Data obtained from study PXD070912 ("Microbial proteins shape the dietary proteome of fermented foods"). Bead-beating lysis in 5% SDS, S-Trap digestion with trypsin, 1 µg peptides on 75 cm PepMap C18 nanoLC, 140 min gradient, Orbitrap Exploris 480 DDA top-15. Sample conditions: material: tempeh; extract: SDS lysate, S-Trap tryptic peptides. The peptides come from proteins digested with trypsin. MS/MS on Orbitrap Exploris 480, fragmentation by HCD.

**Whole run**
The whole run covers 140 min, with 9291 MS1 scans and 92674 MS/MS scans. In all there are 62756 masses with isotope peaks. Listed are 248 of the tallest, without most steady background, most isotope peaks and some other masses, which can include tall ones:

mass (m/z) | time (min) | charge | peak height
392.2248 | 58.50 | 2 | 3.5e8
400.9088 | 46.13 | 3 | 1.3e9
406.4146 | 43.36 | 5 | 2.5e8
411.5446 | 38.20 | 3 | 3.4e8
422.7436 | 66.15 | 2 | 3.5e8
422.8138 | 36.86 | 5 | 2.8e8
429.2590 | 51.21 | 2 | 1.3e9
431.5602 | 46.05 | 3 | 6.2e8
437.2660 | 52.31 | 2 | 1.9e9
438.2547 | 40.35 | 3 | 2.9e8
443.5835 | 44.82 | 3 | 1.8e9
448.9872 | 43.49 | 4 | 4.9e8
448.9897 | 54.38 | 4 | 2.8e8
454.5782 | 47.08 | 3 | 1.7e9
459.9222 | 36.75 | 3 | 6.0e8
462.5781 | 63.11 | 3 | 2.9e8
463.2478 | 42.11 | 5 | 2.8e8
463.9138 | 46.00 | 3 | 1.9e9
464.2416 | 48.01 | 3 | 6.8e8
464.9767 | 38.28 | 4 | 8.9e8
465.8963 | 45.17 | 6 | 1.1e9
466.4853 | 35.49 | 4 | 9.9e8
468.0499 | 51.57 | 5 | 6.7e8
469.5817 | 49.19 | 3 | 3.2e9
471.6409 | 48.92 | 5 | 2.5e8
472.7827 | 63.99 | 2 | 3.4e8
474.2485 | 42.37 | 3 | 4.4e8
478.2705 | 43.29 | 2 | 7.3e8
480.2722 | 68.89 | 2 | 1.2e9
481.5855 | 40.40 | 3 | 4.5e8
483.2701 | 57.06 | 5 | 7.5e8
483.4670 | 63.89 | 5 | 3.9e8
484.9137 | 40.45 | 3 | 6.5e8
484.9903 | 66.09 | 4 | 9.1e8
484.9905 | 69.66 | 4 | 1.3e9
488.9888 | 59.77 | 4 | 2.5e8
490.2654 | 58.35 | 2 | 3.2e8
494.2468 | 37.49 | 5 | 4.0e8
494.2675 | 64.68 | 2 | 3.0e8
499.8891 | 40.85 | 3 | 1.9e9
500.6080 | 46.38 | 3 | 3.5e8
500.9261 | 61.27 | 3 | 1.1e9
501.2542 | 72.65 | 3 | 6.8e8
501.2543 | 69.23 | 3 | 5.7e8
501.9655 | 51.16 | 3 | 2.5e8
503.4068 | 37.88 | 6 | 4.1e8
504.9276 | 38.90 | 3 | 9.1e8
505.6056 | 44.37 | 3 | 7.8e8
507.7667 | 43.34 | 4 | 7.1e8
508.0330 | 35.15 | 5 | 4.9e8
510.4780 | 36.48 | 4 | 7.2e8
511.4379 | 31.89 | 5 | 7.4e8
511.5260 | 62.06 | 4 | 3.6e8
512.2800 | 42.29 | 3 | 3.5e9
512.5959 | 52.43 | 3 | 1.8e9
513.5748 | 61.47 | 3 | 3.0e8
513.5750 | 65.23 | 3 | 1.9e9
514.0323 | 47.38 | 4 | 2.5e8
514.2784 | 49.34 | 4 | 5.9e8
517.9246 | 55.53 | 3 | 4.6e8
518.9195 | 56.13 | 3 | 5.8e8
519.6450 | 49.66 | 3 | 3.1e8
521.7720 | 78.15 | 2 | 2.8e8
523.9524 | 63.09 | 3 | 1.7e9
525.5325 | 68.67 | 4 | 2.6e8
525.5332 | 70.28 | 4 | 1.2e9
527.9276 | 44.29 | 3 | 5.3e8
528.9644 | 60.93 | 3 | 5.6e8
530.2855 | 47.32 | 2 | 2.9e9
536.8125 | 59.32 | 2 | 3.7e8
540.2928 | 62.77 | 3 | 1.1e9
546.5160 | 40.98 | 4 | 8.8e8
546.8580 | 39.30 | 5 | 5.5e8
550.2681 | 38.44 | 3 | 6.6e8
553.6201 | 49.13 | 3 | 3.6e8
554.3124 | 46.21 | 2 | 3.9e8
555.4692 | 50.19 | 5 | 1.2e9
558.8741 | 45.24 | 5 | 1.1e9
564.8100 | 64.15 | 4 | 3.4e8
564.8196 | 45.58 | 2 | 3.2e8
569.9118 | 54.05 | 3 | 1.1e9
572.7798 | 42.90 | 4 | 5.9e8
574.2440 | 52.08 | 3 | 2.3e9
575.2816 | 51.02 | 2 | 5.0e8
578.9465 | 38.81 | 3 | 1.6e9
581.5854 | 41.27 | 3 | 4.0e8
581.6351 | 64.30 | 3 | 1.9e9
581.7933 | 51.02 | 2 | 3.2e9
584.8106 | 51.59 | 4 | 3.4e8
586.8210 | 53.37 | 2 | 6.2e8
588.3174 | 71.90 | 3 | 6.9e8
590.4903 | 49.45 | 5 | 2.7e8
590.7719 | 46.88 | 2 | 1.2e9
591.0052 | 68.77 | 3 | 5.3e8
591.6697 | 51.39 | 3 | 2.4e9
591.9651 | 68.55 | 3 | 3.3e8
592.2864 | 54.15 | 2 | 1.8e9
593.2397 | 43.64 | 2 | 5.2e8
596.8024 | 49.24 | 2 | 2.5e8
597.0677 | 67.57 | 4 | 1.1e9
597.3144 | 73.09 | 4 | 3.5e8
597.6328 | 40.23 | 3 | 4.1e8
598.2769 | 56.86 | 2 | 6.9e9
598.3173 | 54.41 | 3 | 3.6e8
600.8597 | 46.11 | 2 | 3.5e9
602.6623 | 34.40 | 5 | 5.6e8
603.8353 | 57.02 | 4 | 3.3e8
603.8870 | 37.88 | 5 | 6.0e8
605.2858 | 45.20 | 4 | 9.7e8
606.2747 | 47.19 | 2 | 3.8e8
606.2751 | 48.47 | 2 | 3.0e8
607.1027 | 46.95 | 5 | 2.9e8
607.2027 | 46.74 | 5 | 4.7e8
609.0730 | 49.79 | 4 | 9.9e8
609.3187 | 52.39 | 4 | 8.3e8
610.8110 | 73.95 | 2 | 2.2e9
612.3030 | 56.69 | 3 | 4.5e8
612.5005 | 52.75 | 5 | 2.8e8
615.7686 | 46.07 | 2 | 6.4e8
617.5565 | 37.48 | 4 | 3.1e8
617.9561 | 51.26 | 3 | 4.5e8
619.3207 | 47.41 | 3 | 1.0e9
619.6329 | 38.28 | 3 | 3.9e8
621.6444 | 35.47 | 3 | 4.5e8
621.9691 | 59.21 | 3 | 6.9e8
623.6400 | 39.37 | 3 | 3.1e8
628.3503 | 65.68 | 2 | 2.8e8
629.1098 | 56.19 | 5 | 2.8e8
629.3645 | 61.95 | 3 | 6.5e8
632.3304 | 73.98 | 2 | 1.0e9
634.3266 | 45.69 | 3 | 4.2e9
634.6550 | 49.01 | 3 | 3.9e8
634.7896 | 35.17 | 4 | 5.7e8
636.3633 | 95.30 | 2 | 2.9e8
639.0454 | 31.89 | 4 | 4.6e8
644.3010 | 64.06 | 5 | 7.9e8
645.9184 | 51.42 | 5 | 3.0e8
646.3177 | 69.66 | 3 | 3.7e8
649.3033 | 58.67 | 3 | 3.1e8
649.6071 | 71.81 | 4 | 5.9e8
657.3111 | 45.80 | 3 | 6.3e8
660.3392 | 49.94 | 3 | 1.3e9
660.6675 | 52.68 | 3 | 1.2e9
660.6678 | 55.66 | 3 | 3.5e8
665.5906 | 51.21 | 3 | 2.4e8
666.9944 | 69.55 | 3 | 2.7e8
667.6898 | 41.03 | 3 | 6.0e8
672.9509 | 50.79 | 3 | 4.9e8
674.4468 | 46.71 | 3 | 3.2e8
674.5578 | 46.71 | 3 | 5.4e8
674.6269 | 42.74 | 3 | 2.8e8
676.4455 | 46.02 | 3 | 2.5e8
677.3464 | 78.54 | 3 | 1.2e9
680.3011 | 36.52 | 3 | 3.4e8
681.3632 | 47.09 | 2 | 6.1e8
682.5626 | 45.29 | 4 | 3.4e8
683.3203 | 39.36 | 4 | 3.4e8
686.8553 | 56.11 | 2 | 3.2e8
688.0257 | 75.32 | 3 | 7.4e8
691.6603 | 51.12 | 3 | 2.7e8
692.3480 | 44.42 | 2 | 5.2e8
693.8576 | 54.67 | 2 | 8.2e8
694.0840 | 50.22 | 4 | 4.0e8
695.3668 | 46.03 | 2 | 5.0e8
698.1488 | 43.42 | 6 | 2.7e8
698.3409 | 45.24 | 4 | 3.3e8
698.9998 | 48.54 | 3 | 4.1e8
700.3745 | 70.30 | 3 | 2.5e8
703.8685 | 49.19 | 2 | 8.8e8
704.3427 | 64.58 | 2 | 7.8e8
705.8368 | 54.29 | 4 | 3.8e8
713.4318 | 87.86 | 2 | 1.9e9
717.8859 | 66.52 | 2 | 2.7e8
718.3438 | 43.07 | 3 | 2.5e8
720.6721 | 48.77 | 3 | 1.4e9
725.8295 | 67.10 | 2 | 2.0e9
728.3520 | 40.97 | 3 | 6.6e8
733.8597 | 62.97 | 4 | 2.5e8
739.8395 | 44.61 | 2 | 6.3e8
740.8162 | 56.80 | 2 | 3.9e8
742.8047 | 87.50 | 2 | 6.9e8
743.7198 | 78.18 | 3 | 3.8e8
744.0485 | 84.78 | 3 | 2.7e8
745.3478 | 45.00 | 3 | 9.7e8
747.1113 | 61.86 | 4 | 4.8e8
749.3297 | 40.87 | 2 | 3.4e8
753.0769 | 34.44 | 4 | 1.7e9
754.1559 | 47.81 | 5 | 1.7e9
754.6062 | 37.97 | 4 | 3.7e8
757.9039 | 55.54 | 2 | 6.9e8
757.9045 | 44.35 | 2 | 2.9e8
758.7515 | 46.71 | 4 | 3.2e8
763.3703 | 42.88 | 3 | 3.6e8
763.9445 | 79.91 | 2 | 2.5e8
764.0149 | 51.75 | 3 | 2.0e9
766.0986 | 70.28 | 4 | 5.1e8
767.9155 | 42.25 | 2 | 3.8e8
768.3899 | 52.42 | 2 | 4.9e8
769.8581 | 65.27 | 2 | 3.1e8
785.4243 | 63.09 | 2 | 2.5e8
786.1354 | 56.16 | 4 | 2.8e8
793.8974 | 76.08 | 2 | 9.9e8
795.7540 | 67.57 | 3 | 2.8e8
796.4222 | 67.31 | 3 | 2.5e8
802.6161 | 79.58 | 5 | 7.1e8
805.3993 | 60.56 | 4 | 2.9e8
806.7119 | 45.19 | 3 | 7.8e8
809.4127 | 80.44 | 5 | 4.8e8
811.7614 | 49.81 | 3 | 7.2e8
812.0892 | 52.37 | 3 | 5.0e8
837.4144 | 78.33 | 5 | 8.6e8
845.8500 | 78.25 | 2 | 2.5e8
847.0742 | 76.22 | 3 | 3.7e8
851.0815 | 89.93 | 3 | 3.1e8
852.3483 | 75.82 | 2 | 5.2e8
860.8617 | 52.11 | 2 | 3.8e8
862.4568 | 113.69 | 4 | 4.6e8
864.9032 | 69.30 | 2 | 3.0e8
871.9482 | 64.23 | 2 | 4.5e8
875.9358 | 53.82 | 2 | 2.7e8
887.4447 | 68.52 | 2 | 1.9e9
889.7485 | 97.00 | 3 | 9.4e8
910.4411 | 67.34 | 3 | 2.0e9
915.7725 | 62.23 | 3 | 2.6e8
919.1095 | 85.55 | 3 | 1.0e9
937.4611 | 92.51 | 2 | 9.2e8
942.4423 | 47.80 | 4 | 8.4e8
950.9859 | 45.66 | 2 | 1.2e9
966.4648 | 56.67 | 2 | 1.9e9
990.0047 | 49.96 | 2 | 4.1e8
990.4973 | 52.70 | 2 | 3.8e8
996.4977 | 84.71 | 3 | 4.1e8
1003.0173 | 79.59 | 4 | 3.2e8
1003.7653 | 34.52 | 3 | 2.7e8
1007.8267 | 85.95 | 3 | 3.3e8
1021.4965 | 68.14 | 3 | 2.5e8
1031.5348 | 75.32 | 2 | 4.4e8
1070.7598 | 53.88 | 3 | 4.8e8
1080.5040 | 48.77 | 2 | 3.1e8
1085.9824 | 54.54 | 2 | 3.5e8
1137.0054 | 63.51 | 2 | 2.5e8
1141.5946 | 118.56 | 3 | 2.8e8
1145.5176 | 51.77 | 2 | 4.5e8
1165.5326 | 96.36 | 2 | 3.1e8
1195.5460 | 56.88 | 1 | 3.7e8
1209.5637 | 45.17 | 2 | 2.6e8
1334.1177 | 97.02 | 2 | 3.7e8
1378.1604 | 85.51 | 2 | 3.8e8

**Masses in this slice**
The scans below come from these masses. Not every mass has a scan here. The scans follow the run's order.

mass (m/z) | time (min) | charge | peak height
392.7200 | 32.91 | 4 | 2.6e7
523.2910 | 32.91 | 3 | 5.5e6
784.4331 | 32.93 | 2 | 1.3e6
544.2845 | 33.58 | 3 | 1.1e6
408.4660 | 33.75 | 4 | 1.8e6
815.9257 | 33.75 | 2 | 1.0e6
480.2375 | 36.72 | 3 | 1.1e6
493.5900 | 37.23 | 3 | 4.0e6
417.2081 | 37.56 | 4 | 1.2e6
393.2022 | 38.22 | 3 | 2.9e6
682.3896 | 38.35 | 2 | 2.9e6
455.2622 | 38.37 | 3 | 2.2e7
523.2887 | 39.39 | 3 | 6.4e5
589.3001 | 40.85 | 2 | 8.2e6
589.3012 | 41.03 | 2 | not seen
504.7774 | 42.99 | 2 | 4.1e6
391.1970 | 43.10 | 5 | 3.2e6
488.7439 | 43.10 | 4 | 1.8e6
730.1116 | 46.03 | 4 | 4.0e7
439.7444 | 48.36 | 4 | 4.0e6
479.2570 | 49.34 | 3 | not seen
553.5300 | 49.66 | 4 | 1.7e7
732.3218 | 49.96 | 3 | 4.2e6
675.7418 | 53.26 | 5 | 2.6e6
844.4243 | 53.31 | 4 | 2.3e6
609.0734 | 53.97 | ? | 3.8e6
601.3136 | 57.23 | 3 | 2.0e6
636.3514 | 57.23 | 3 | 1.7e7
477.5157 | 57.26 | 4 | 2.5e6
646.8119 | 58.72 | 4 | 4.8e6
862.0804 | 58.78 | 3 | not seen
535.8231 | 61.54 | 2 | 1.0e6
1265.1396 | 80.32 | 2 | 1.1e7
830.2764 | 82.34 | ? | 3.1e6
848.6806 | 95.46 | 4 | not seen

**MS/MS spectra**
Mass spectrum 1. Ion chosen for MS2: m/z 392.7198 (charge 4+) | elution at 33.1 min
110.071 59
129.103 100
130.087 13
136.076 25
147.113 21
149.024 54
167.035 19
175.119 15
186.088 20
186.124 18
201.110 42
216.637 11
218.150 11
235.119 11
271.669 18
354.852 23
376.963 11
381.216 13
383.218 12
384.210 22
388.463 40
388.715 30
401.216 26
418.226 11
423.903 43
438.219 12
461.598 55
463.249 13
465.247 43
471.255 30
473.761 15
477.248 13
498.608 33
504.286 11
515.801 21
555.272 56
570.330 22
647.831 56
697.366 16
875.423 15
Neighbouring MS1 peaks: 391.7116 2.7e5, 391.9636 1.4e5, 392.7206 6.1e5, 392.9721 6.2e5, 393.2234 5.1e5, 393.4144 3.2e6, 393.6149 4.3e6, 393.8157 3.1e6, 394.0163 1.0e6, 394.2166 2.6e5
Ranked matches:
1) GQIPRPRPQHPER, high, 98%
Peak labels: {"110.071": "imm. H", "175.119": "y1", "186.088": "b2", "201.110": "y3++", "388.463": "p-NH3++++", "388.715": "p-NH3++++ 13C", "401.216": "y3", "423.903": "y10+++", "461.598": "y11+++", "465.247": "b12+++", "504.286": "y12+++", "515.801": "b9++"}

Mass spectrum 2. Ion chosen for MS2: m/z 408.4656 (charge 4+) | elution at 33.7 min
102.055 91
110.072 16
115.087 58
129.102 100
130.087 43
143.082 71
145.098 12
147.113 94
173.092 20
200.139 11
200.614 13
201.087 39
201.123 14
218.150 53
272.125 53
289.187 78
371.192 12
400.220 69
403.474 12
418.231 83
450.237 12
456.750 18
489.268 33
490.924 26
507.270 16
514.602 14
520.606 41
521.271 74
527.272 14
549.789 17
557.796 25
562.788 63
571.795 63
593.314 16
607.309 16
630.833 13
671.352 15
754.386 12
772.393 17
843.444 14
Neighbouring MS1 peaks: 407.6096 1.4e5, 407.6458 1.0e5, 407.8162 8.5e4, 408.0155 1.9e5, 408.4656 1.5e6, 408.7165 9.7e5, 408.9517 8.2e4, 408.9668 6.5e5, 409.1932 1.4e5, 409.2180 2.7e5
Ranked matches:
1) AAEVKDRAAETAEAAK, high, 99%
Peak labels: {"102.055": "imm. E", "115.087": "a2", "129.102": "y1-H2O", "130.087": "y1-NH3", "143.082": "b2", "145.098": "y3++", "147.113": "y1", "173.092": "int TA", "200.139": "y2-H2O", "200.614": "y4-H2O++", "201.087": "int AE", "201.123": "y2-NH3", "218.150": "y2", "272.125": "b3", "289.187": "y3", "371.192": "b4", "400.220": "y4-H2O", "418.231": "y4", "456.750": "b9++", "489.268": "y5", "520.606": "y15+++", "521.271": "b10++", "562.788": "b11-H2O++", "571.795": "b11++", "607.309": "b12++", "630.833": "y12++"}

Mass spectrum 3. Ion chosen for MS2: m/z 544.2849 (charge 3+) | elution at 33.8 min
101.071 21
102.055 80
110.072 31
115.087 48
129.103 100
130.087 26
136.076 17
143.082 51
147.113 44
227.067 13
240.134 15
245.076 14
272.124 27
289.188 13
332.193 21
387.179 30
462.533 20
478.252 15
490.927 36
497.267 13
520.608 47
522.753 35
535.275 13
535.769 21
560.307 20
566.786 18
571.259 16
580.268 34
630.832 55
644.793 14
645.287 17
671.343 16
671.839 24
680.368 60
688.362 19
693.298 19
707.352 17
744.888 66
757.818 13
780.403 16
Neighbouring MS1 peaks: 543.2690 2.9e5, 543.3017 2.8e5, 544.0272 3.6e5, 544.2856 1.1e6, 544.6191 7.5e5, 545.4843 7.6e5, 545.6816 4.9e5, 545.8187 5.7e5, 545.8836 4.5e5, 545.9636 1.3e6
Same neutral mass as scan 2, in a different charge state and at about the same time. Recurring here: scan 2's b2, b3, y1, y3, y12++ and y15+++.
Ranked matches:
1) AAEVKDRAAETAEAAK, high, 99%
Peak labels: {"102.055": "imm. E", "115.087": "a2", "129.103": "y1-H2O", "130.087": "y1-NH3", "143.082": "b2", "147.113": "y1", "272.124": "b3", "289.188": "y3", "520.608": "y15+++", "566.786": "y11++", "630.832": "y12++", "671.839": "b13++", "680.368": "y13++", "707.352": "b14++", "744.888": "y14++", "780.403": "y15++"}

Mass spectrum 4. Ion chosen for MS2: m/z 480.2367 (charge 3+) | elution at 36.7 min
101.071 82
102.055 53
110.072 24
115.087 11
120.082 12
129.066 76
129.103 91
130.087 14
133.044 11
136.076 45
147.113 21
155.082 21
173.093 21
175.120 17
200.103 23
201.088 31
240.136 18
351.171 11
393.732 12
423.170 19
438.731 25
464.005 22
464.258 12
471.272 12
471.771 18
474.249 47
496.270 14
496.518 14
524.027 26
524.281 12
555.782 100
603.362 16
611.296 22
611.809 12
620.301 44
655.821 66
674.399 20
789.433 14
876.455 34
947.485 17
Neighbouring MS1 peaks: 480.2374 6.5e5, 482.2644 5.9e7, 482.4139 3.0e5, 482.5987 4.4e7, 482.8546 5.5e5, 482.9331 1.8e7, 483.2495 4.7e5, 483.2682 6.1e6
Ranked matches:
1) GAAEYASDAAQRTK, high, 99%
Peak labels: {"101.071": "a2", "102.055": "imm. E", "129.066": "b2", "129.103": "y1-H2O", "130.087": "y1-NH3", "136.076": "imm. Y", "147.113": "y1", "173.093": "int AE-CO", "200.103": "b3", "201.088": "int AE", "438.731": "y8++", "474.249": "y9++", "555.782": "y10++", "603.362": "y5", "611.296": "y11-H2O++", "620.301": "y11++", "655.821": "y12++", "674.399": "y6", "876.455": "y8", "947.485": "y9"}

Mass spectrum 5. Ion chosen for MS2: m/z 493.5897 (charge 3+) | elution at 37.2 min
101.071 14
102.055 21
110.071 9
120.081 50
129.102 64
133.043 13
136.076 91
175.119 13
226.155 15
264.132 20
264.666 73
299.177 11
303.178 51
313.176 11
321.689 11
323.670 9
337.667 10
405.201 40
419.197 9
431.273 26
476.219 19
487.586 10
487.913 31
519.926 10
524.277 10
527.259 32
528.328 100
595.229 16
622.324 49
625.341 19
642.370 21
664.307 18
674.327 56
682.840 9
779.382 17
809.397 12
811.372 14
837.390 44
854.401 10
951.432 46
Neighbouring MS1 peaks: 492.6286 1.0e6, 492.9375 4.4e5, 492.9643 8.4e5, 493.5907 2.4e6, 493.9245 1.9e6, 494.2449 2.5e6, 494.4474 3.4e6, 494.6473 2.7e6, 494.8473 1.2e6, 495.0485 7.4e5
Ranked matches:
1) PSRADFYNPKAGR, fairly high, 90%
Peak labels: {"120.081": "imm. F", "136.076": "imm. Y", "175.119": "y1", "226.155": "int PK", "264.132": "b5++", "264.666": "y5++", "303.178": "y3", "313.176": "y6-NH3++", "321.689": "y6++", "337.667": "b6++", "419.197": "b7++", "431.273": "y4", "476.219": "b8++", "487.586": "p-H2O+++", "487.913": "p-NH3+++", "527.259": "b5", "528.328": "y5", "625.341": "y6-NH3", "642.370": "y6", "674.327": "b6", "682.840": "y12-NH3++", "809.397": "a7", "837.390": "b7", "951.432": "b8"}

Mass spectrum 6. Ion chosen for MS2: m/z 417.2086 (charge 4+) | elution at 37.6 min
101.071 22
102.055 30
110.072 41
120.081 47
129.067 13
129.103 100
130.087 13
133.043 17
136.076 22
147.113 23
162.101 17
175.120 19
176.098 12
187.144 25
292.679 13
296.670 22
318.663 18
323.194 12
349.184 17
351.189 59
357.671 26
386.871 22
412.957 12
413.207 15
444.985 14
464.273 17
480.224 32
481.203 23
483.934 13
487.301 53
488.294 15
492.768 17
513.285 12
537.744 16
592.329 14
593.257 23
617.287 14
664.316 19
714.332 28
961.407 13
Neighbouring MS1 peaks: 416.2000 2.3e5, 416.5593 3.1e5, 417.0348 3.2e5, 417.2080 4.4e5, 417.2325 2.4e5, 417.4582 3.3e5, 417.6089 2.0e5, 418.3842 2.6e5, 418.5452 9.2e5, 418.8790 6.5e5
Ranked matches:
1) RGHLQISC(cam)PHMSSR, high, 99%
Peak labels: {"101.071": "imm. Q", "110.072": "imm. H", "133.043": "imm. C(cam)", "175.120": "y1", "176.098": "b3++", "296.670": "b5++", "323.194": "a3", "349.184": "y3", "351.189": "b3", "357.671": "y6++", "412.957": "p-NH3++++", "413.207": "p-NH3++++ 13C", "464.273": "b4", "480.224": "y4", "481.203": "y8++", "537.744": "y9++", "592.329": "b5", "593.257": "y10-NH3++", "617.287": "y5", "714.332": "y6", "961.407": "y8"}

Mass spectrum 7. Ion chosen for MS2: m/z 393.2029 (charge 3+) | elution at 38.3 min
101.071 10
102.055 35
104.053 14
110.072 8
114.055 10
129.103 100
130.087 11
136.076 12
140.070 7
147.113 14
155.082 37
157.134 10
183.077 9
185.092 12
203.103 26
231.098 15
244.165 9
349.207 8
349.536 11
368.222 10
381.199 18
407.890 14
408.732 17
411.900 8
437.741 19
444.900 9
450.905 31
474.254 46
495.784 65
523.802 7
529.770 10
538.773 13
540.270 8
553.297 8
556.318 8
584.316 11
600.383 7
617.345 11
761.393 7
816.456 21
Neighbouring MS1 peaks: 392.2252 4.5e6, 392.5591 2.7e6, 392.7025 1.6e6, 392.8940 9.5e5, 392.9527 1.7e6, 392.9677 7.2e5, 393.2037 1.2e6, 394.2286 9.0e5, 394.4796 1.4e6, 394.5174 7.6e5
Ranked matches:
1) TEMSELRSPK, high, 99%
Peak labels: {"102.055": "imm. E", "104.053": "imm. M", "129.103": "y1-H2O", "130.087": "y1-NH3", "147.113": "y1", "203.103": "a2", "231.098": "b2", "244.165": "y2", "408.732": "y7++", "474.254": "y8++", "529.770": "y9-H2O++", "538.773": "y9++", "600.383": "y5", "816.456": "y7"}

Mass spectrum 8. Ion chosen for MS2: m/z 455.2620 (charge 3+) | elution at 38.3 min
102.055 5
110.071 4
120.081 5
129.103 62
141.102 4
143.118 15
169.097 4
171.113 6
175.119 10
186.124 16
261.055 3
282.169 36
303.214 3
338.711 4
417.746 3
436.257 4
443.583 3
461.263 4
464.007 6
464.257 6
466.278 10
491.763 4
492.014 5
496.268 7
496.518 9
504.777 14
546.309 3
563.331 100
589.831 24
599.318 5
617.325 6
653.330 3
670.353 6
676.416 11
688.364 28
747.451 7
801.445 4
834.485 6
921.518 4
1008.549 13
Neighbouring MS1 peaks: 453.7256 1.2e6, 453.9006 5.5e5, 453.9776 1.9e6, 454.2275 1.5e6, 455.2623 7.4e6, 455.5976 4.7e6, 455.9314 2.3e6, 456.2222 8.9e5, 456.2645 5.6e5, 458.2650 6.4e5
Ranked matches:
1) GKGISSSALPYKR, high, 99%
Peak labels: {"143.118": "int GI-CO", "169.097": "b2-NH3", "171.113": "int GI", "175.119": "y1", "186.124": "b2", "282.169": "y4++", "303.214": "y2", "338.711": "y5++", "417.746": "y7++", "436.257": "y12+++", "461.263": "y8++", "466.278": "y3", "496.268": "y9-NH3++", "504.777": "y9++", "546.309": "y4-NH3", "563.331": "y4", "589.831": "y11++", "599.318": "b7-H2O", "617.325": "b7", "670.353": "b8-H2O", "676.416": "y5", "688.364": "b8", "747.451": "y6", "801.445": "b9", "834.485": "y7", "921.518": "y8", "1008.549": "y9"}

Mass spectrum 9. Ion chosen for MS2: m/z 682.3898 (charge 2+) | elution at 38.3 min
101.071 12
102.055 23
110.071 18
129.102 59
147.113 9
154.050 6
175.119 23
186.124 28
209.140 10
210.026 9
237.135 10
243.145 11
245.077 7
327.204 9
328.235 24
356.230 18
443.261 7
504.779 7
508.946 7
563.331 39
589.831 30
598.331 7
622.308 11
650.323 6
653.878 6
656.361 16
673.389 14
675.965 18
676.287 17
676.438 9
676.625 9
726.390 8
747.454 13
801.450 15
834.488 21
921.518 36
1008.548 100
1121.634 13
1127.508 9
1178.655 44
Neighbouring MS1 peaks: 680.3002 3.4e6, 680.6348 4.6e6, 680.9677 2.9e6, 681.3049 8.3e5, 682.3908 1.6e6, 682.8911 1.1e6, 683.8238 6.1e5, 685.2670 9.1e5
The same neutral mass as scan 8, in a different charge state and at about the same time. Recurring here: scan 8's y1, y4, y6, y7, y8, y9, y9++ and y11++.
Ranked matches:
1) GKGISSSALPYKR, high, 99%
Peak labels: {"175.119": "y1", "186.124": "b2", "243.145": "b3", "328.235": "a4", "356.230": "b4", "443.261": "b5", "504.779": "y9++", "563.331": "y4", "589.831": "y11++", "653.878": "y12++", "673.389": "p-H2O++", "747.454": "y6", "801.450": "b9", "834.488": "y7", "921.518": "y8", "1008.548": "y9", "1121.634": "y10", "1178.655": "y11"}

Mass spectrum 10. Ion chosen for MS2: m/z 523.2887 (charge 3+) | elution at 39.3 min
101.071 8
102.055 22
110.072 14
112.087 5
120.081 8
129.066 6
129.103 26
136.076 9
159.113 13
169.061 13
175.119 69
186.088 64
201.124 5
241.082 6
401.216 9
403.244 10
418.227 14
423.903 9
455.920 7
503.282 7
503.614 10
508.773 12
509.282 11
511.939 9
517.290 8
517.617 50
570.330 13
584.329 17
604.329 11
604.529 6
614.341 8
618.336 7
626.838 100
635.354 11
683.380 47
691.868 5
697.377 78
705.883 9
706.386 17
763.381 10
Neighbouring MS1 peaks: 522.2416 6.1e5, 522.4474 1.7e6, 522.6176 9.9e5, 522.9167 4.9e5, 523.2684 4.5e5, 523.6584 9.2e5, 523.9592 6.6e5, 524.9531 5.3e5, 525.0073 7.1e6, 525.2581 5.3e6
The same neutral mass as scan 1, in a different charge state, but 6 min later. The peaks in common include that scan's b2, y1, y3 and y10+++.
Ranked matches:
1) GQIPRPRPQHPER, high, 98%
Peak labels: {"101.071": "imm. Q", "102.055": "imm. E", "110.072": "imm. H", "112.087": "imm. R-NH3", "169.061": "b2-NH3", "175.119": "y1", "186.088": "b2", "401.216": "y3", "403.244": "b7++", "423.903": "y10+++", "508.773": "y8++", "517.290": "p-H2O+++", "517.617": "p-NH3+++", "584.329": "b10++", "626.838": "y10-NH3++", "635.354": "y10++", "683.380": "y11-NH3++", "697.377": "b12++", "763.381": "y6"}

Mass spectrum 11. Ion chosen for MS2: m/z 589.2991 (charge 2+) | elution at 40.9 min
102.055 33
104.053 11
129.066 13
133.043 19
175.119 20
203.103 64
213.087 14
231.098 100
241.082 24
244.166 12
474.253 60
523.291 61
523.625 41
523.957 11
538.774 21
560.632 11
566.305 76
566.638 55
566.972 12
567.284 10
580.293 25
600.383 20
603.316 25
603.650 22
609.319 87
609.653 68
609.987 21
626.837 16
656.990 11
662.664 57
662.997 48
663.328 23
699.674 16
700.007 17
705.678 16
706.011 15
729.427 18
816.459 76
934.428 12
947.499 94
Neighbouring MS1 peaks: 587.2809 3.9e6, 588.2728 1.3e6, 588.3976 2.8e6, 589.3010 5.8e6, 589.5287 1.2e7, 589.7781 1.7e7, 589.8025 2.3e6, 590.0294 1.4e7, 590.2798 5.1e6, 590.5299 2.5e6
The same neutral mass as scan 7, in a different charge state, but 3 min later. Shared peaks include scan 7's b2, y2, y5, y7, y8++ and y9++.
Ranked matches:
1) TEMSELRSPK, high, 99%
Peak labels: {"102.055": "imm. E", "104.053": "imm. M", "203.103": "a2", "213.087": "b2-H2O", "231.098": "b2", "244.166": "y2", "474.253": "y8++", "538.774": "y9++", "580.293": "p-H2O++", "600.383": "y5", "729.427": "y6", "816.459": "y7", "934.428": "b8", "947.499": "y8"}

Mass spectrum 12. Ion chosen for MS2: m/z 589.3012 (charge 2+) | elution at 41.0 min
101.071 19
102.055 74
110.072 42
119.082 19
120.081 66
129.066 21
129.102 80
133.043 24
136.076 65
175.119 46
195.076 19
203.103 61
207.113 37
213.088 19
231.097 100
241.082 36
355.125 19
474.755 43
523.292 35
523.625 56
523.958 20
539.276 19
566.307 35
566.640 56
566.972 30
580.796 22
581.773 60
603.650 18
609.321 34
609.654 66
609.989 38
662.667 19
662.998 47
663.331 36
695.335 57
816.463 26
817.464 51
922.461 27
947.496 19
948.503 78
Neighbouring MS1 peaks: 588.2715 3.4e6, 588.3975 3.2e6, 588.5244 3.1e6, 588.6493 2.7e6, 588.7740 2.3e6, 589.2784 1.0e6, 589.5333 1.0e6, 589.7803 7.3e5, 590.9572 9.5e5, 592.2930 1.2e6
Same precursor as scan 11 and at about the same time. Shared peaks include that scan's b2, y7 and y8.
Ranked matches:
1) TEMSELRSPK, low, 60%
2) anything else, low, 40%
Peak labels: {"102.055": "imm. E", "129.102": "y1-H2O", "203.103": "a2", "213.088": "b2-H2O", "231.097": "b2", "816.463": "y7", "947.496": "y8"}

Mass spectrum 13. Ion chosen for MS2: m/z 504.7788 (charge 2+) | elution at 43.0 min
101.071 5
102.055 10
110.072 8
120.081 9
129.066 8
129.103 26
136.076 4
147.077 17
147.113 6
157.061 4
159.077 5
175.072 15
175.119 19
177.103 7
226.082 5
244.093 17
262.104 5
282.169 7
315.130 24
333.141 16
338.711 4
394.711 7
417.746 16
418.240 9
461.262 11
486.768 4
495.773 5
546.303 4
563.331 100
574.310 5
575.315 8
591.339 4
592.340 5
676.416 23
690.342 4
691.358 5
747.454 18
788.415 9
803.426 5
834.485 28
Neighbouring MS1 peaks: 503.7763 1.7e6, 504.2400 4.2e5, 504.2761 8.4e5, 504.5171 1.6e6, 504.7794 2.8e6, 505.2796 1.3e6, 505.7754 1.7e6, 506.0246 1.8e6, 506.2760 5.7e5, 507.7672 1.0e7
Against scan 8, this peptide measures about 355.22 Da lighter. Shared peaks include that scan's y4, y4++, y5, y5++, y6, y7, y7++ and y8++. Moved by the same mass: scan 8's b7 to 262.104 (b3 here), b8 to 333.141 (b4 here).
Ranked matches:
1) SSSALPYKR, high, 99%
Peak labels: {"136.076": "imm. Y", "147.077": "a2", "157.061": "b2-H2O", "159.077": "int SA", "175.072": "b2", "175.119": "y1", "244.093": "b3-H2O", "262.104": "b3", "282.169": "y4++", "315.130": "b4-H2O", "333.141": "b4", "338.711": "y5++", "417.746": "y7++", "461.262": "y8++", "495.773": "p-H2O++", "546.303": "y4-NH3", "563.331": "y4", "676.416": "y5", "747.454": "y6", "834.485": "y7"}

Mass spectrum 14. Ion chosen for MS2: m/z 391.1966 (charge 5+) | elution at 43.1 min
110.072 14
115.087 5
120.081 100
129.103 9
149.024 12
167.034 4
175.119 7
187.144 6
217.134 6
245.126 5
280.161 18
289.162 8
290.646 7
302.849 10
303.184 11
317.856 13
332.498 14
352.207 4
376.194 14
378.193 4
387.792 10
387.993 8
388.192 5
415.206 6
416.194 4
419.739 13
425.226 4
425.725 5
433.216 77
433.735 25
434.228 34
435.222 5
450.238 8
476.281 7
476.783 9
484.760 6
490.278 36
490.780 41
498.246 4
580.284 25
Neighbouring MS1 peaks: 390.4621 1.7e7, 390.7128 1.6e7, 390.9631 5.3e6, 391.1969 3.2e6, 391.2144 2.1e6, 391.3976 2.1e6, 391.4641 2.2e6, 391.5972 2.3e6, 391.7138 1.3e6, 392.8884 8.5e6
Ranked matches:
1) KDAEFKTHPMKFMEGR, low, 60%
2) anything else, low, 40%
Peak labels: {"110.072": "imm. H", "120.081": "imm. F", "175.119": "y1", "332.498": "y8+++", "387.792": "p-NH3^5", "387.993": "p-NH3^5 13C", "388.192": "p-NH3^5 13C2", "498.246": "y8++"}

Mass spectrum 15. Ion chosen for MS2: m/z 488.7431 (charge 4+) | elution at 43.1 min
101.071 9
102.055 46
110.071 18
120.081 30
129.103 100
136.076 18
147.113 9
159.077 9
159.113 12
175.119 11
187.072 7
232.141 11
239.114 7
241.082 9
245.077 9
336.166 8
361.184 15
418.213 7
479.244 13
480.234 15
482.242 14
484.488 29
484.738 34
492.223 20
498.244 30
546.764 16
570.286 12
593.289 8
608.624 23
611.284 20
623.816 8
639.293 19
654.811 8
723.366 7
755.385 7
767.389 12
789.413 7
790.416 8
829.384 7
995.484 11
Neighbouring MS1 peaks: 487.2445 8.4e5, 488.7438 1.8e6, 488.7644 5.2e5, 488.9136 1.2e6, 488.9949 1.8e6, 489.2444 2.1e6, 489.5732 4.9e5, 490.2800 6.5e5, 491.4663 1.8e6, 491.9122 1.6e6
Ranked matches:
1) KDAEFKTHPMKFMEGR, high, 99%
Peak labels: {"102.055": "imm. E", "110.071": "imm. H", "120.081": "imm. F", "175.119": "y1", "232.141": "y2", "336.166": "int THP", "361.184": "y3", "479.244": "b8++", "484.488": "p-NH3++++", "484.738": "p-NH3++++ 13C", "492.223": "y4", "498.244": "y8++", "570.286": "y14+++", "593.289": "b10++", "608.624": "y15+++", "639.293": "y5", "767.389": "y6", "995.484": "y8"}

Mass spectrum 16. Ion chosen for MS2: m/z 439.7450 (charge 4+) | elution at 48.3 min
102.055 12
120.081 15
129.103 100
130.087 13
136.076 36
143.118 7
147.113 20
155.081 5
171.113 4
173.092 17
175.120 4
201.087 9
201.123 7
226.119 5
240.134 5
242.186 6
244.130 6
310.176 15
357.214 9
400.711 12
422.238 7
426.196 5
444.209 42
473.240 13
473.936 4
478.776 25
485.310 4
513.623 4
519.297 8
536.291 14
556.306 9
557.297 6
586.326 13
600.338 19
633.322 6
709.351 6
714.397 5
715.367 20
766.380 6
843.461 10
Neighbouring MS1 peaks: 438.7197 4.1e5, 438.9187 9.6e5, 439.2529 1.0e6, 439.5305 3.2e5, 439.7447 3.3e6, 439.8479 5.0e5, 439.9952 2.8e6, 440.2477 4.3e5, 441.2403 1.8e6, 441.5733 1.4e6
Ranked matches:
1) AEKDLKDIKELYYK, high, 99%
Peak labels: {"102.055": "imm. E", "129.103": "y1-H2O", "130.087": "y1-NH3", "136.076": "imm. Y", "147.113": "y1", "173.092": "a2", "201.087": "b2", "242.186": "int LK", "244.130": "int KD", "310.176": "y2", "357.214": "int KDL", "400.711": "b7++", "422.238": "y6++", "426.196": "b4-H2O", "444.209": "b4", "473.240": "y3", "478.776": "y7++", "485.310": "int KDLK", "519.297": "y12+++", "536.291": "y8++", "557.297": "b5", "586.326": "y4", "600.338": "y9++", "714.397": "y11++", "715.367": "y5", "843.461": "y6"}

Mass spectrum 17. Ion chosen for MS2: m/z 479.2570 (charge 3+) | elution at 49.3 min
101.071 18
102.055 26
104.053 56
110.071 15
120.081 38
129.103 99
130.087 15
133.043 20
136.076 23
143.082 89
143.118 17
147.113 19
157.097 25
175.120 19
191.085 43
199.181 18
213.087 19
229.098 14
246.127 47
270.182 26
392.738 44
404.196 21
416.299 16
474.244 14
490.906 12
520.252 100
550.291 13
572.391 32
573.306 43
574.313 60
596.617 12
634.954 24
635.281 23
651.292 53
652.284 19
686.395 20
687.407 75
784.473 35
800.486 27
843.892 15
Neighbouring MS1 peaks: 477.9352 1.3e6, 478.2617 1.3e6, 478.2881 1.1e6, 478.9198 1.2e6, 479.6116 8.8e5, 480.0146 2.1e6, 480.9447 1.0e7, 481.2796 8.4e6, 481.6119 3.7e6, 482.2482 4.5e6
Ranked matches:
1) RTFDMPDGVIRK at M+1, high, 99%
Peak labels: {"104.053": "imm. M", "120.081": "imm. F", "129.103": "y1-H2O", "130.087": "y1-NH3", "147.113": "y1", "270.182": "int GVI", "392.738": "y7++", "416.299": "y3", "520.252": "b4", "572.391": "y5", "651.292": "b5", "784.473": "y7"}

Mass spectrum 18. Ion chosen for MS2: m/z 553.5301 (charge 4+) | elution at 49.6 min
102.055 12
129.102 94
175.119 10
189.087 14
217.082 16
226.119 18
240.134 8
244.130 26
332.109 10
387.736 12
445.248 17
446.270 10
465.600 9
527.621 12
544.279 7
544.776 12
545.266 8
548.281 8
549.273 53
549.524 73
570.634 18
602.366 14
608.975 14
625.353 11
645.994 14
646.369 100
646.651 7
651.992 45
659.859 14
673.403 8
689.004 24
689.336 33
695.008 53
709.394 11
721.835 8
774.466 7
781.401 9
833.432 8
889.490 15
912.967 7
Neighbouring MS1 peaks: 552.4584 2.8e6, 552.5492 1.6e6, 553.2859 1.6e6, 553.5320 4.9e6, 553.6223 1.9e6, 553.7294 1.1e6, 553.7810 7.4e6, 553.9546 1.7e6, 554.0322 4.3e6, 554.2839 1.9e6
Ranked matches:
1) KEEDEGEQPRPFPFPRPR, fairly high, 85%
2) anything else, very low, 15%
Peak labels: {"102.055": "imm. E", "175.119": "y1", "240.134": "b2-H2O", "465.600": "y11+++", "527.621": "y13+++", "549.273": "p-NH3++++", "549.524": "p-NH3++++ 13C", "570.634": "y14+++", "608.975": "y15+++", "625.353": "y10-NH3++", "651.992": "y16+++", "695.008": "y17+++", "721.835": "b12++", "912.967": "y15++"}

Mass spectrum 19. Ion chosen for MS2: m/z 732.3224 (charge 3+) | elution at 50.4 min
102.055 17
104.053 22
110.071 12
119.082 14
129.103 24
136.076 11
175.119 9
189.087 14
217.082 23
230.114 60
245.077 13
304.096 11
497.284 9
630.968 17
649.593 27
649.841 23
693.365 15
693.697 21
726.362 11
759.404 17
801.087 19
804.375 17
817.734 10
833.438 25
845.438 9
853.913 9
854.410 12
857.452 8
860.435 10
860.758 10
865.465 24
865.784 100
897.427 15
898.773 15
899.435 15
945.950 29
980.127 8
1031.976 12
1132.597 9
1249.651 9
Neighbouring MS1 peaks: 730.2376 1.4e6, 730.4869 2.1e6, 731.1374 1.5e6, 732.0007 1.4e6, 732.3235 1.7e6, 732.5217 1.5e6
Ranked matches:
1) ESSSEDDSSSEDEPAKKPAAK at M+1, low, 50%
2) anything else, low, 50%
Peak labels: {"102.055": "a1", "129.103": "y1-H2O", "189.087": "a2", "217.082": "b2", "945.950": "y18++"}

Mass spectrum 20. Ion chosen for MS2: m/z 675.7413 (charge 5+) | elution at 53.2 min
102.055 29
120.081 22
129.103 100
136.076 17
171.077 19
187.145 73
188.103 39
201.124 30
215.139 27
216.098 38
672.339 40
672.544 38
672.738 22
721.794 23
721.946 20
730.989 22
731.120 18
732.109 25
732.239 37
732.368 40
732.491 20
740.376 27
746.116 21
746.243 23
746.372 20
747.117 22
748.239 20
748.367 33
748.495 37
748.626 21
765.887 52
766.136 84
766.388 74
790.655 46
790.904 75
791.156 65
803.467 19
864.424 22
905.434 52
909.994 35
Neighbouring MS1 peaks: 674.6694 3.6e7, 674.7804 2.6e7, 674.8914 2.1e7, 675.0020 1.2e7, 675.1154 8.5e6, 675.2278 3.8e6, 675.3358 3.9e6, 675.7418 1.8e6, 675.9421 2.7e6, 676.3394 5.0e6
Ranked matches:
1) NTVSSDHQENTGSAKPSTISSATSAIADKAISAK, low, 60%
2) anything else, low, 40%
Peak labels: {"102.055": "imm. E", "129.103": "y1-H2O", "188.103": "a2", "201.124": "y2-NH3", "216.098": "b2", "672.339": "p-NH3^5", "672.544": "p-NH3^5 13C", "803.467": "y8", "909.994": "y19++"}

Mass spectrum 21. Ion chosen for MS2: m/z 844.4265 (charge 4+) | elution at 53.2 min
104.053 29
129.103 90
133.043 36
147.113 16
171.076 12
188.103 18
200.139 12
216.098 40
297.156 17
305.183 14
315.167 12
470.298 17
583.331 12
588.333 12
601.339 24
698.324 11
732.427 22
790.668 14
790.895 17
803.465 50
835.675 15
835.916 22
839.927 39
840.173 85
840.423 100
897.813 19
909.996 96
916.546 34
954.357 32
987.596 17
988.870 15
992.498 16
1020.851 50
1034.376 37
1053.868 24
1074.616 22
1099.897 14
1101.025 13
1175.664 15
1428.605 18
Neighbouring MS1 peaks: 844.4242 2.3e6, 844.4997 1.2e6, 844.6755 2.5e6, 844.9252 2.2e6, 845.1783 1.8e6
Ranked matches:
1) NTVSSDHQENTGSAKPSTISSATSAIADKAISAK, fairly high, 90%
Peak labels: {"129.103": "y1-H2O", "147.113": "y1", "188.103": "a2", "200.139": "y2-H2O", "216.098": "b2", "297.156": "b3-H2O", "305.183": "y3", "315.167": "b3", "588.333": "y12++", "732.427": "y7", "803.465": "y8", "839.927": "p-H2O++++", "840.173": "p-NH3++++", "840.423": "p-NH3++++ 13C", "909.996": "y19++", "916.546": "y9", "987.596": "y10", "1020.851": "y31+++", "1053.868": "y32+++", "1074.616": "y11", "1175.664": "y12", "1428.605": "b14"}

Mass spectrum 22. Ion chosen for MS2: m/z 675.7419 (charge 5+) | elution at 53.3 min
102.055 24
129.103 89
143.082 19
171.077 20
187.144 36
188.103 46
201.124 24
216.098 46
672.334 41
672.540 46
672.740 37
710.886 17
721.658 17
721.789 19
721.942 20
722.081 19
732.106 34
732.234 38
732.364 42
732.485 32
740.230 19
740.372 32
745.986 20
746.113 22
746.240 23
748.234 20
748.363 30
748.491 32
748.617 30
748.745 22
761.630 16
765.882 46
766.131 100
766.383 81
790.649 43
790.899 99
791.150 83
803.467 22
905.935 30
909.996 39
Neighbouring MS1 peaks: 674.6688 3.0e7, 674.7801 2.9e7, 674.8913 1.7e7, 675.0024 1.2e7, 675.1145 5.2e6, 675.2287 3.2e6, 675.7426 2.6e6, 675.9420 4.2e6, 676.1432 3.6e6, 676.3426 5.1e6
The same neutral mass as scan 21, in a different charge state and at about the same time. Recurring here: that scan's b2, y8 and y19++.
Ranked matches:
1) NTVSSDHQENTGSAKPSTISSATSAIADKAISAK, low, 60%
2) anything else, low, 40%
Peak labels: {"102.055": "imm. E", "129.103": "y1-H2O", "188.103": "a2", "201.124": "y2-NH3", "216.098": "b2", "672.334": "p-NH3^5", "672.540": "p-NH3^5 13C", "672.740": "p-NH3^5 13C2", "710.886": "y15++", "803.467": "y8", "909.996": "y19++"}

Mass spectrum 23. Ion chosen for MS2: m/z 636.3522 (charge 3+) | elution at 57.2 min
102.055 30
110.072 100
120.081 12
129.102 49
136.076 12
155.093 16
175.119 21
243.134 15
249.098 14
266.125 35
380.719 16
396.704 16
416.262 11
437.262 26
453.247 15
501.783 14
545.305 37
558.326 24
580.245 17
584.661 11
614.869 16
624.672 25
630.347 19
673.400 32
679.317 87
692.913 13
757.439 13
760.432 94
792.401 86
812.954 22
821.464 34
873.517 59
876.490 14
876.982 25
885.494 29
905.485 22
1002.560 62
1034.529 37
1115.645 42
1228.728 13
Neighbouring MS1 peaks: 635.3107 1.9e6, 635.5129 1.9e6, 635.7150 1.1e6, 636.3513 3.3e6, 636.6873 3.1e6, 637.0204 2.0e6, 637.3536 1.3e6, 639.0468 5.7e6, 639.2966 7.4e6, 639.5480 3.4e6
Ranked matches:
1) HQQEGVILELSKEQIR, high, 99%
Peak labels: {"102.055": "imm. E", "110.072": "imm. H", "175.119": "y1", "243.134": "int LE", "249.098": "b2-NH3", "266.125": "b2", "380.719": "y6++", "396.704": "b7++", "416.262": "y3", "437.262": "y7++", "453.247": "b8++", "501.783": "y8++", "545.305": "y4", "558.326": "y9++", "580.245": "b5", "614.869": "y10++", "630.347": "p-H2O+++", "673.400": "y5", "679.317": "b6", "692.913": "y12++", "757.439": "y13++", "760.432": "y6", "792.401": "b7", "812.954": "y14-NH3++", "821.464": "y14++", "873.517": "y7", "876.490": "y15-H2O++", "876.982": "y15-NH3++", "885.494": "y15++", "905.485": "b8", "1002.560": "y8", "1034.529": "b9", "1115.645": "y9", "1228.728": "y10"}

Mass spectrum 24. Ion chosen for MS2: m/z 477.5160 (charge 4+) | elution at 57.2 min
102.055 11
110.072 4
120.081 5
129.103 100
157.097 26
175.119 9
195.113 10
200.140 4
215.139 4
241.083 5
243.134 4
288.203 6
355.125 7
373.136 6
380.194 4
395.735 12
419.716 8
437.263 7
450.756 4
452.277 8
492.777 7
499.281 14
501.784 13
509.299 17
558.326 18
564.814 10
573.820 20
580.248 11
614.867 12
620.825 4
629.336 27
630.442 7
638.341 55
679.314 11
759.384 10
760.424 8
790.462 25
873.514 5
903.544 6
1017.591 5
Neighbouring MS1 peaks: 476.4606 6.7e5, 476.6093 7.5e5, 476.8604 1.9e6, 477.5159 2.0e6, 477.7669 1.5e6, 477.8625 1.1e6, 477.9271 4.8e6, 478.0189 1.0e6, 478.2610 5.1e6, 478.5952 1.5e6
Same neutral mass as scan 23, in a different charge state and at about the same time. The peaks in common include scan 23's b6, y1, y6, y7, y7++, y8++, y9++ and y10++.
Ranked matches:
1) HQQEGVILELSKEQIR, high, 99%
Peak labels: {"102.055": "imm. E", "110.072": "imm. H", "175.119": "y1", "288.203": "y2", "437.263": "y7++", "492.777": "y8-H2O++", "501.784": "y8++", "558.326": "y9++", "580.248": "b5", "614.867": "y10++", "679.314": "b6", "760.424": "y6", "873.514": "y7"}

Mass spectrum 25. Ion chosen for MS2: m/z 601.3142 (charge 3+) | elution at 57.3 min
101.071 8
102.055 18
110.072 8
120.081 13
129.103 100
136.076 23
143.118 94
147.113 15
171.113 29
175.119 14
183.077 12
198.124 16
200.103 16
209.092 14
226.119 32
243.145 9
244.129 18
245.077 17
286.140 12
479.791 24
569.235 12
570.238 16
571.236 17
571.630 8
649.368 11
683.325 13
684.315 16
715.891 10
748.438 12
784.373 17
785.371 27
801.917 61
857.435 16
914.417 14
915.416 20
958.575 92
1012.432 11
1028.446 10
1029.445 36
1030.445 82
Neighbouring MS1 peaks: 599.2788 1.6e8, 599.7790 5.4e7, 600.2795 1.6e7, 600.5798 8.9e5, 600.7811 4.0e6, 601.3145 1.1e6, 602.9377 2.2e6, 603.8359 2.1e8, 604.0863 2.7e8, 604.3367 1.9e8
Ranked matches:
1) AQGDADSALDRLWQKK, low, 60%
2) anything else, low, 40%
Peak labels: {"101.071": "imm. Q", "129.103": "y1-H2O", "147.113": "y1", "183.077": "b2-NH3", "200.103": "b2", "715.891": "y12++", "801.917": "y14++", "857.435": "y15-NH3++"}

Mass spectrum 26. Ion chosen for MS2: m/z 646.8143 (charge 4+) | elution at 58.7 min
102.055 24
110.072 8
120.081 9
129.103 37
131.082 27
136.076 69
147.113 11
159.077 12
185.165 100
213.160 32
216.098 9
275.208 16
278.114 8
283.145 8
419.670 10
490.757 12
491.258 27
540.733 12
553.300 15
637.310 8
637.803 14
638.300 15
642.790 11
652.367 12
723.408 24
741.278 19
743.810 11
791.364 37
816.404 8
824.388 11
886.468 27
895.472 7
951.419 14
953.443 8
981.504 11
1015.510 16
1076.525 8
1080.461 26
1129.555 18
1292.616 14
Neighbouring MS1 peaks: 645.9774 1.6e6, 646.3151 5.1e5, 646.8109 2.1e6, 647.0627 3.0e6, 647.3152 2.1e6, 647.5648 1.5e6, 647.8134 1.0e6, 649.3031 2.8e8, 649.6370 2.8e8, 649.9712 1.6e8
Ranked matches:
1) LVASDHQDSPLEYNEYAVYDKK, high, 99%
Peak labels: {"102.055": "imm. E", "110.072": "imm. H", "129.103": "y1-H2O", "131.082": "int AS-CO", "136.076": "imm. Y", "147.113": "y1", "159.077": "int AS", "185.165": "a2", "213.160": "b2", "275.208": "y2", "278.114": "int YN", "553.300": "y4", "637.803": "b12-H2O++", "638.300": "b12-NH3++", "652.367": "y5", "723.408": "y6", "791.364": "y20+++", "816.404": "y13++", "824.388": "y21+++", "886.468": "y7", "953.443": "b9", "1015.510": "y8", "1129.555": "y9", "1292.616": "b12"}

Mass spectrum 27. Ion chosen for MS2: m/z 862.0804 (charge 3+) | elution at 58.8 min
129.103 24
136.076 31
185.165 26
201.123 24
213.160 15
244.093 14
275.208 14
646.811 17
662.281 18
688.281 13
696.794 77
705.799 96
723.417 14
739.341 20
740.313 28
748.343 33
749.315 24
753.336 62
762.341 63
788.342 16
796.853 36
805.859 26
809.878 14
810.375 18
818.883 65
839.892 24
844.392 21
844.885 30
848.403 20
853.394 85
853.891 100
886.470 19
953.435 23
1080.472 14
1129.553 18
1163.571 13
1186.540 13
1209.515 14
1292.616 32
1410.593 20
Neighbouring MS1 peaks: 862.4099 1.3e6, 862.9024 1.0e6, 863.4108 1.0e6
Same neutral mass as scan 26, at another charge and at about the same time. The peaks in common include that scan's b2, b9, b12, y2, y7 and y9.
Ranked matches:
1) LVASDHQDSPLEYNEYAVYDKK, fairly high, 90%
Peak labels: {"129.103": "y1-H2O", "136.076": "imm. Y", "185.165": "a2", "213.160": "b2", "275.208": "y2", "646.811": "b12++", "886.470": "y7", "953.435": "b9", "1129.553": "y9", "1163.571": "b11", "1186.540": "y20++", "1292.616": "b12"}

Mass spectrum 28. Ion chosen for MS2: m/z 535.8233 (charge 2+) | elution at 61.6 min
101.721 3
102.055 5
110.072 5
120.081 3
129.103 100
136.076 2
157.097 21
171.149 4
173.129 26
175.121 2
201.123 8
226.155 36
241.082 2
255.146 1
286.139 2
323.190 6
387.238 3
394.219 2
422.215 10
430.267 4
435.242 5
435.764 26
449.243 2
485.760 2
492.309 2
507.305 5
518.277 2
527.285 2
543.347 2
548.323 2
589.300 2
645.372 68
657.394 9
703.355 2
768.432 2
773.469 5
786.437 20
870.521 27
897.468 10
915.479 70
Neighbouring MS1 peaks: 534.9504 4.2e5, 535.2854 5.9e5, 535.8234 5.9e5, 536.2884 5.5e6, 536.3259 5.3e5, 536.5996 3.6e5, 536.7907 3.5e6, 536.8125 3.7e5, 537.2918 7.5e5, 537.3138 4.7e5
Ranked matches:
1) SLPKPYLPR, high, 99%
Peak labels: {"136.076": "imm. Y", "173.129": "a2", "175.121": "y1", "201.123": "b2", "255.146": "y2-NH3", "323.190": "y5++", "387.238": "y6++", "435.764": "y7++", "492.309": "y8++", "548.323": "y4", "645.372": "y5", "773.469": "y6", "870.521": "y7"}

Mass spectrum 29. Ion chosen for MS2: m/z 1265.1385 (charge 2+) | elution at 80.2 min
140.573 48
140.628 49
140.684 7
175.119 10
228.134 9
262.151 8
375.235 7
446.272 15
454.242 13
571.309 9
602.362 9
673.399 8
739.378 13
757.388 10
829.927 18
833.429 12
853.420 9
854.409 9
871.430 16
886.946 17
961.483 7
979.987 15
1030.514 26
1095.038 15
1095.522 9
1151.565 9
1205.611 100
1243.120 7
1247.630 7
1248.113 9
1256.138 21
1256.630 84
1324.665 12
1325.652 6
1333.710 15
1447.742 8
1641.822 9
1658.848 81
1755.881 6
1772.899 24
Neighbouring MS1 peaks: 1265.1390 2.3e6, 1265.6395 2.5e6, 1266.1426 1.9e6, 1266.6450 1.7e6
Ranked matches:
1) GGLIETWNPNNKPFQC(cam)AGVALSR, high, 99%
Peak labels: {"175.119": "y1", "228.134": "b3", "262.151": "y2", "375.235": "y3", "446.272": "y4", "454.242": "int PNNK", "571.309": "b6", "602.362": "y6", "673.399": "y7", "739.378": "b7-H2O", "757.388": "b7", "829.927": "y15++", "833.429": "y8", "853.420": "b8-H2O", "854.409": "b8-NH3", "871.430": "b8", "886.946": "y16++", "961.483": "y9", "979.987": "y17++", "1030.514": "y18++", "1095.038": "y19++", "1151.565": "y20++", "1205.611": "y11", "1256.138": "p-H2O++", "1256.630": "p-NH3++", "1324.665": "b12", "1333.710": "y12", "1447.742": "y13", "1641.822": "y15-NH3", "1658.848": "y15", "1772.899": "y16"}

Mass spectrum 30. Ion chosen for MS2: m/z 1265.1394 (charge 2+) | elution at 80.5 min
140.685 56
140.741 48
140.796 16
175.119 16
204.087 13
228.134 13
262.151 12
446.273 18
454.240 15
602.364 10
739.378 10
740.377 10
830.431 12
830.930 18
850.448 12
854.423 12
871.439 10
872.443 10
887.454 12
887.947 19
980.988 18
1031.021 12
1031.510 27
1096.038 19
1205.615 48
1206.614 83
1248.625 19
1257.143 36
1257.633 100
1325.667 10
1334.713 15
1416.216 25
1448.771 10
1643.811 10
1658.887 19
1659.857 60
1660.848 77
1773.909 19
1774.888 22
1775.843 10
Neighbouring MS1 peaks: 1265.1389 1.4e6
Same precursor as scan 29 and at about the same time. The peaks in common include scan 29's b3, b8, y1, y2, y4, y6 and y11.
Ranked matches:
1) GGLIETWNPNNKPFQC(cam)AGVALSR, fairly high, 90%
Peak labels: {"175.119": "y1", "228.134": "b3", "262.151": "y2", "446.273": "y4", "602.364": "y6", "739.378": "b7-H2O", "871.439": "b8", "872.443": "b8 13C", "1205.615": "y11"}

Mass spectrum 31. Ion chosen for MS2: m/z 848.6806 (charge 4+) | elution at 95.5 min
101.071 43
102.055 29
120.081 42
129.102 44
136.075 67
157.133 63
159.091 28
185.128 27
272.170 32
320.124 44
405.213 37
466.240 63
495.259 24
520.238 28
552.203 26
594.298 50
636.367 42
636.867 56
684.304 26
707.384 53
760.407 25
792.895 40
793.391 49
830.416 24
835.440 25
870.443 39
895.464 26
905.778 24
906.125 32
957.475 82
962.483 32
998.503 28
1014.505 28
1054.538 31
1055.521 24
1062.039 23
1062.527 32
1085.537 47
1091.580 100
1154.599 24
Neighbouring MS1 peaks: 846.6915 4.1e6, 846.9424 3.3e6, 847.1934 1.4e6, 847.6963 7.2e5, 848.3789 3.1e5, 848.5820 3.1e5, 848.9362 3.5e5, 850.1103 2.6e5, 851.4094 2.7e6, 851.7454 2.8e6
Ranked matches:
1) AIPVNKPGRFESFFLSSTEAQQSYLQGFSR, fairly high, 90%
Peak labels: {"101.071": "imm. Q", "102.055": "imm. E", "120.081": "imm. F", "136.075": "imm. Y", "157.133": "a2", "185.128": "b2", "405.213": "int YLQ", "466.240": "y4", "495.259": "int SFFL", "594.298": "y5", "707.384": "y6", "870.443": "y7", "957.475": "y8", "1054.538": "b19++", "1085.537": "y9"}

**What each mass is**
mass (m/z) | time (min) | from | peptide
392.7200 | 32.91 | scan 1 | GQIPRPRPQHPER
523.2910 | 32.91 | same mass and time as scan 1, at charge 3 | GQIPRPRPQHPER
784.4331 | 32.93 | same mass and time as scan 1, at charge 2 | GQIPRPRPQHPER
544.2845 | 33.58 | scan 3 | AAEVKDRAAETAEAAK
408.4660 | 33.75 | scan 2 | AAEVKDRAAETAEAAK
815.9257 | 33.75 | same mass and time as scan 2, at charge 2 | AAEVKDRAAETAEAAK
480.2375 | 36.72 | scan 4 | GAAEYASDAAQRTK
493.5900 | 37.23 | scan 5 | PSRADFYNPKAGR
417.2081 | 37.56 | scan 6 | RGHLQISC(cam)PHMSSR
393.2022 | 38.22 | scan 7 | TEMSELRSPK
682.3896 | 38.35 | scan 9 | GKGISSSALPYKR
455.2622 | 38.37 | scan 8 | GKGISSSALPYKR
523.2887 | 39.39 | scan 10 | GQIPRPRPQHPER
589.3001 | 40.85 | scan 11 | TEMSELRSPK
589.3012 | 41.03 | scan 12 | TEMSELRSPK (uncertain)
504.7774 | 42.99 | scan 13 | SSSALPYKR
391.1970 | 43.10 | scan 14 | KDAEFKTHPMKFMEGR (uncertain)
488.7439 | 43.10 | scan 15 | KDAEFKTHPMKFMEGR
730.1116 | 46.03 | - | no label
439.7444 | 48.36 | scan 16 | AEKDLKDIKELYYK
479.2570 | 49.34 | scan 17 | RTFDMPDGVIRK at M+1
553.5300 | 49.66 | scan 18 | KEEDEGEQPRPFPFPRPR
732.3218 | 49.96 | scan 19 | ESSSEDDSSSEDEPAKKPAAK at M+1 (only a guess)
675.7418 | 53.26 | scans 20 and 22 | NTVSSDHQENTGSAKPSTISSATSAIADKAISAK (uncertain)
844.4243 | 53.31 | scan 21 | NTVSSDHQENTGSAKPSTISSATSAIADKAISAK
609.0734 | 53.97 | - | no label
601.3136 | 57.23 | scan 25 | AQGDADSALDRLWQKK (uncertain)
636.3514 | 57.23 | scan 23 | HQQEGVILELSKEQIR
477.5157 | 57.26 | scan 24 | HQQEGVILELSKEQIR
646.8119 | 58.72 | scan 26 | LVASDHQDSPLEYNEYAVYDKK
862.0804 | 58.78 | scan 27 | LVASDHQDSPLEYNEYAVYDKK
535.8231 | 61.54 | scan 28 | SLPKPYLPR
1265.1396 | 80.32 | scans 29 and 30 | GGLIETWNPNNKPFQC(cam)AGVALSR
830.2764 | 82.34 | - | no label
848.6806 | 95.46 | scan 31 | AIPVNKPGRFESFFLSSTEAQQSYLQGFSR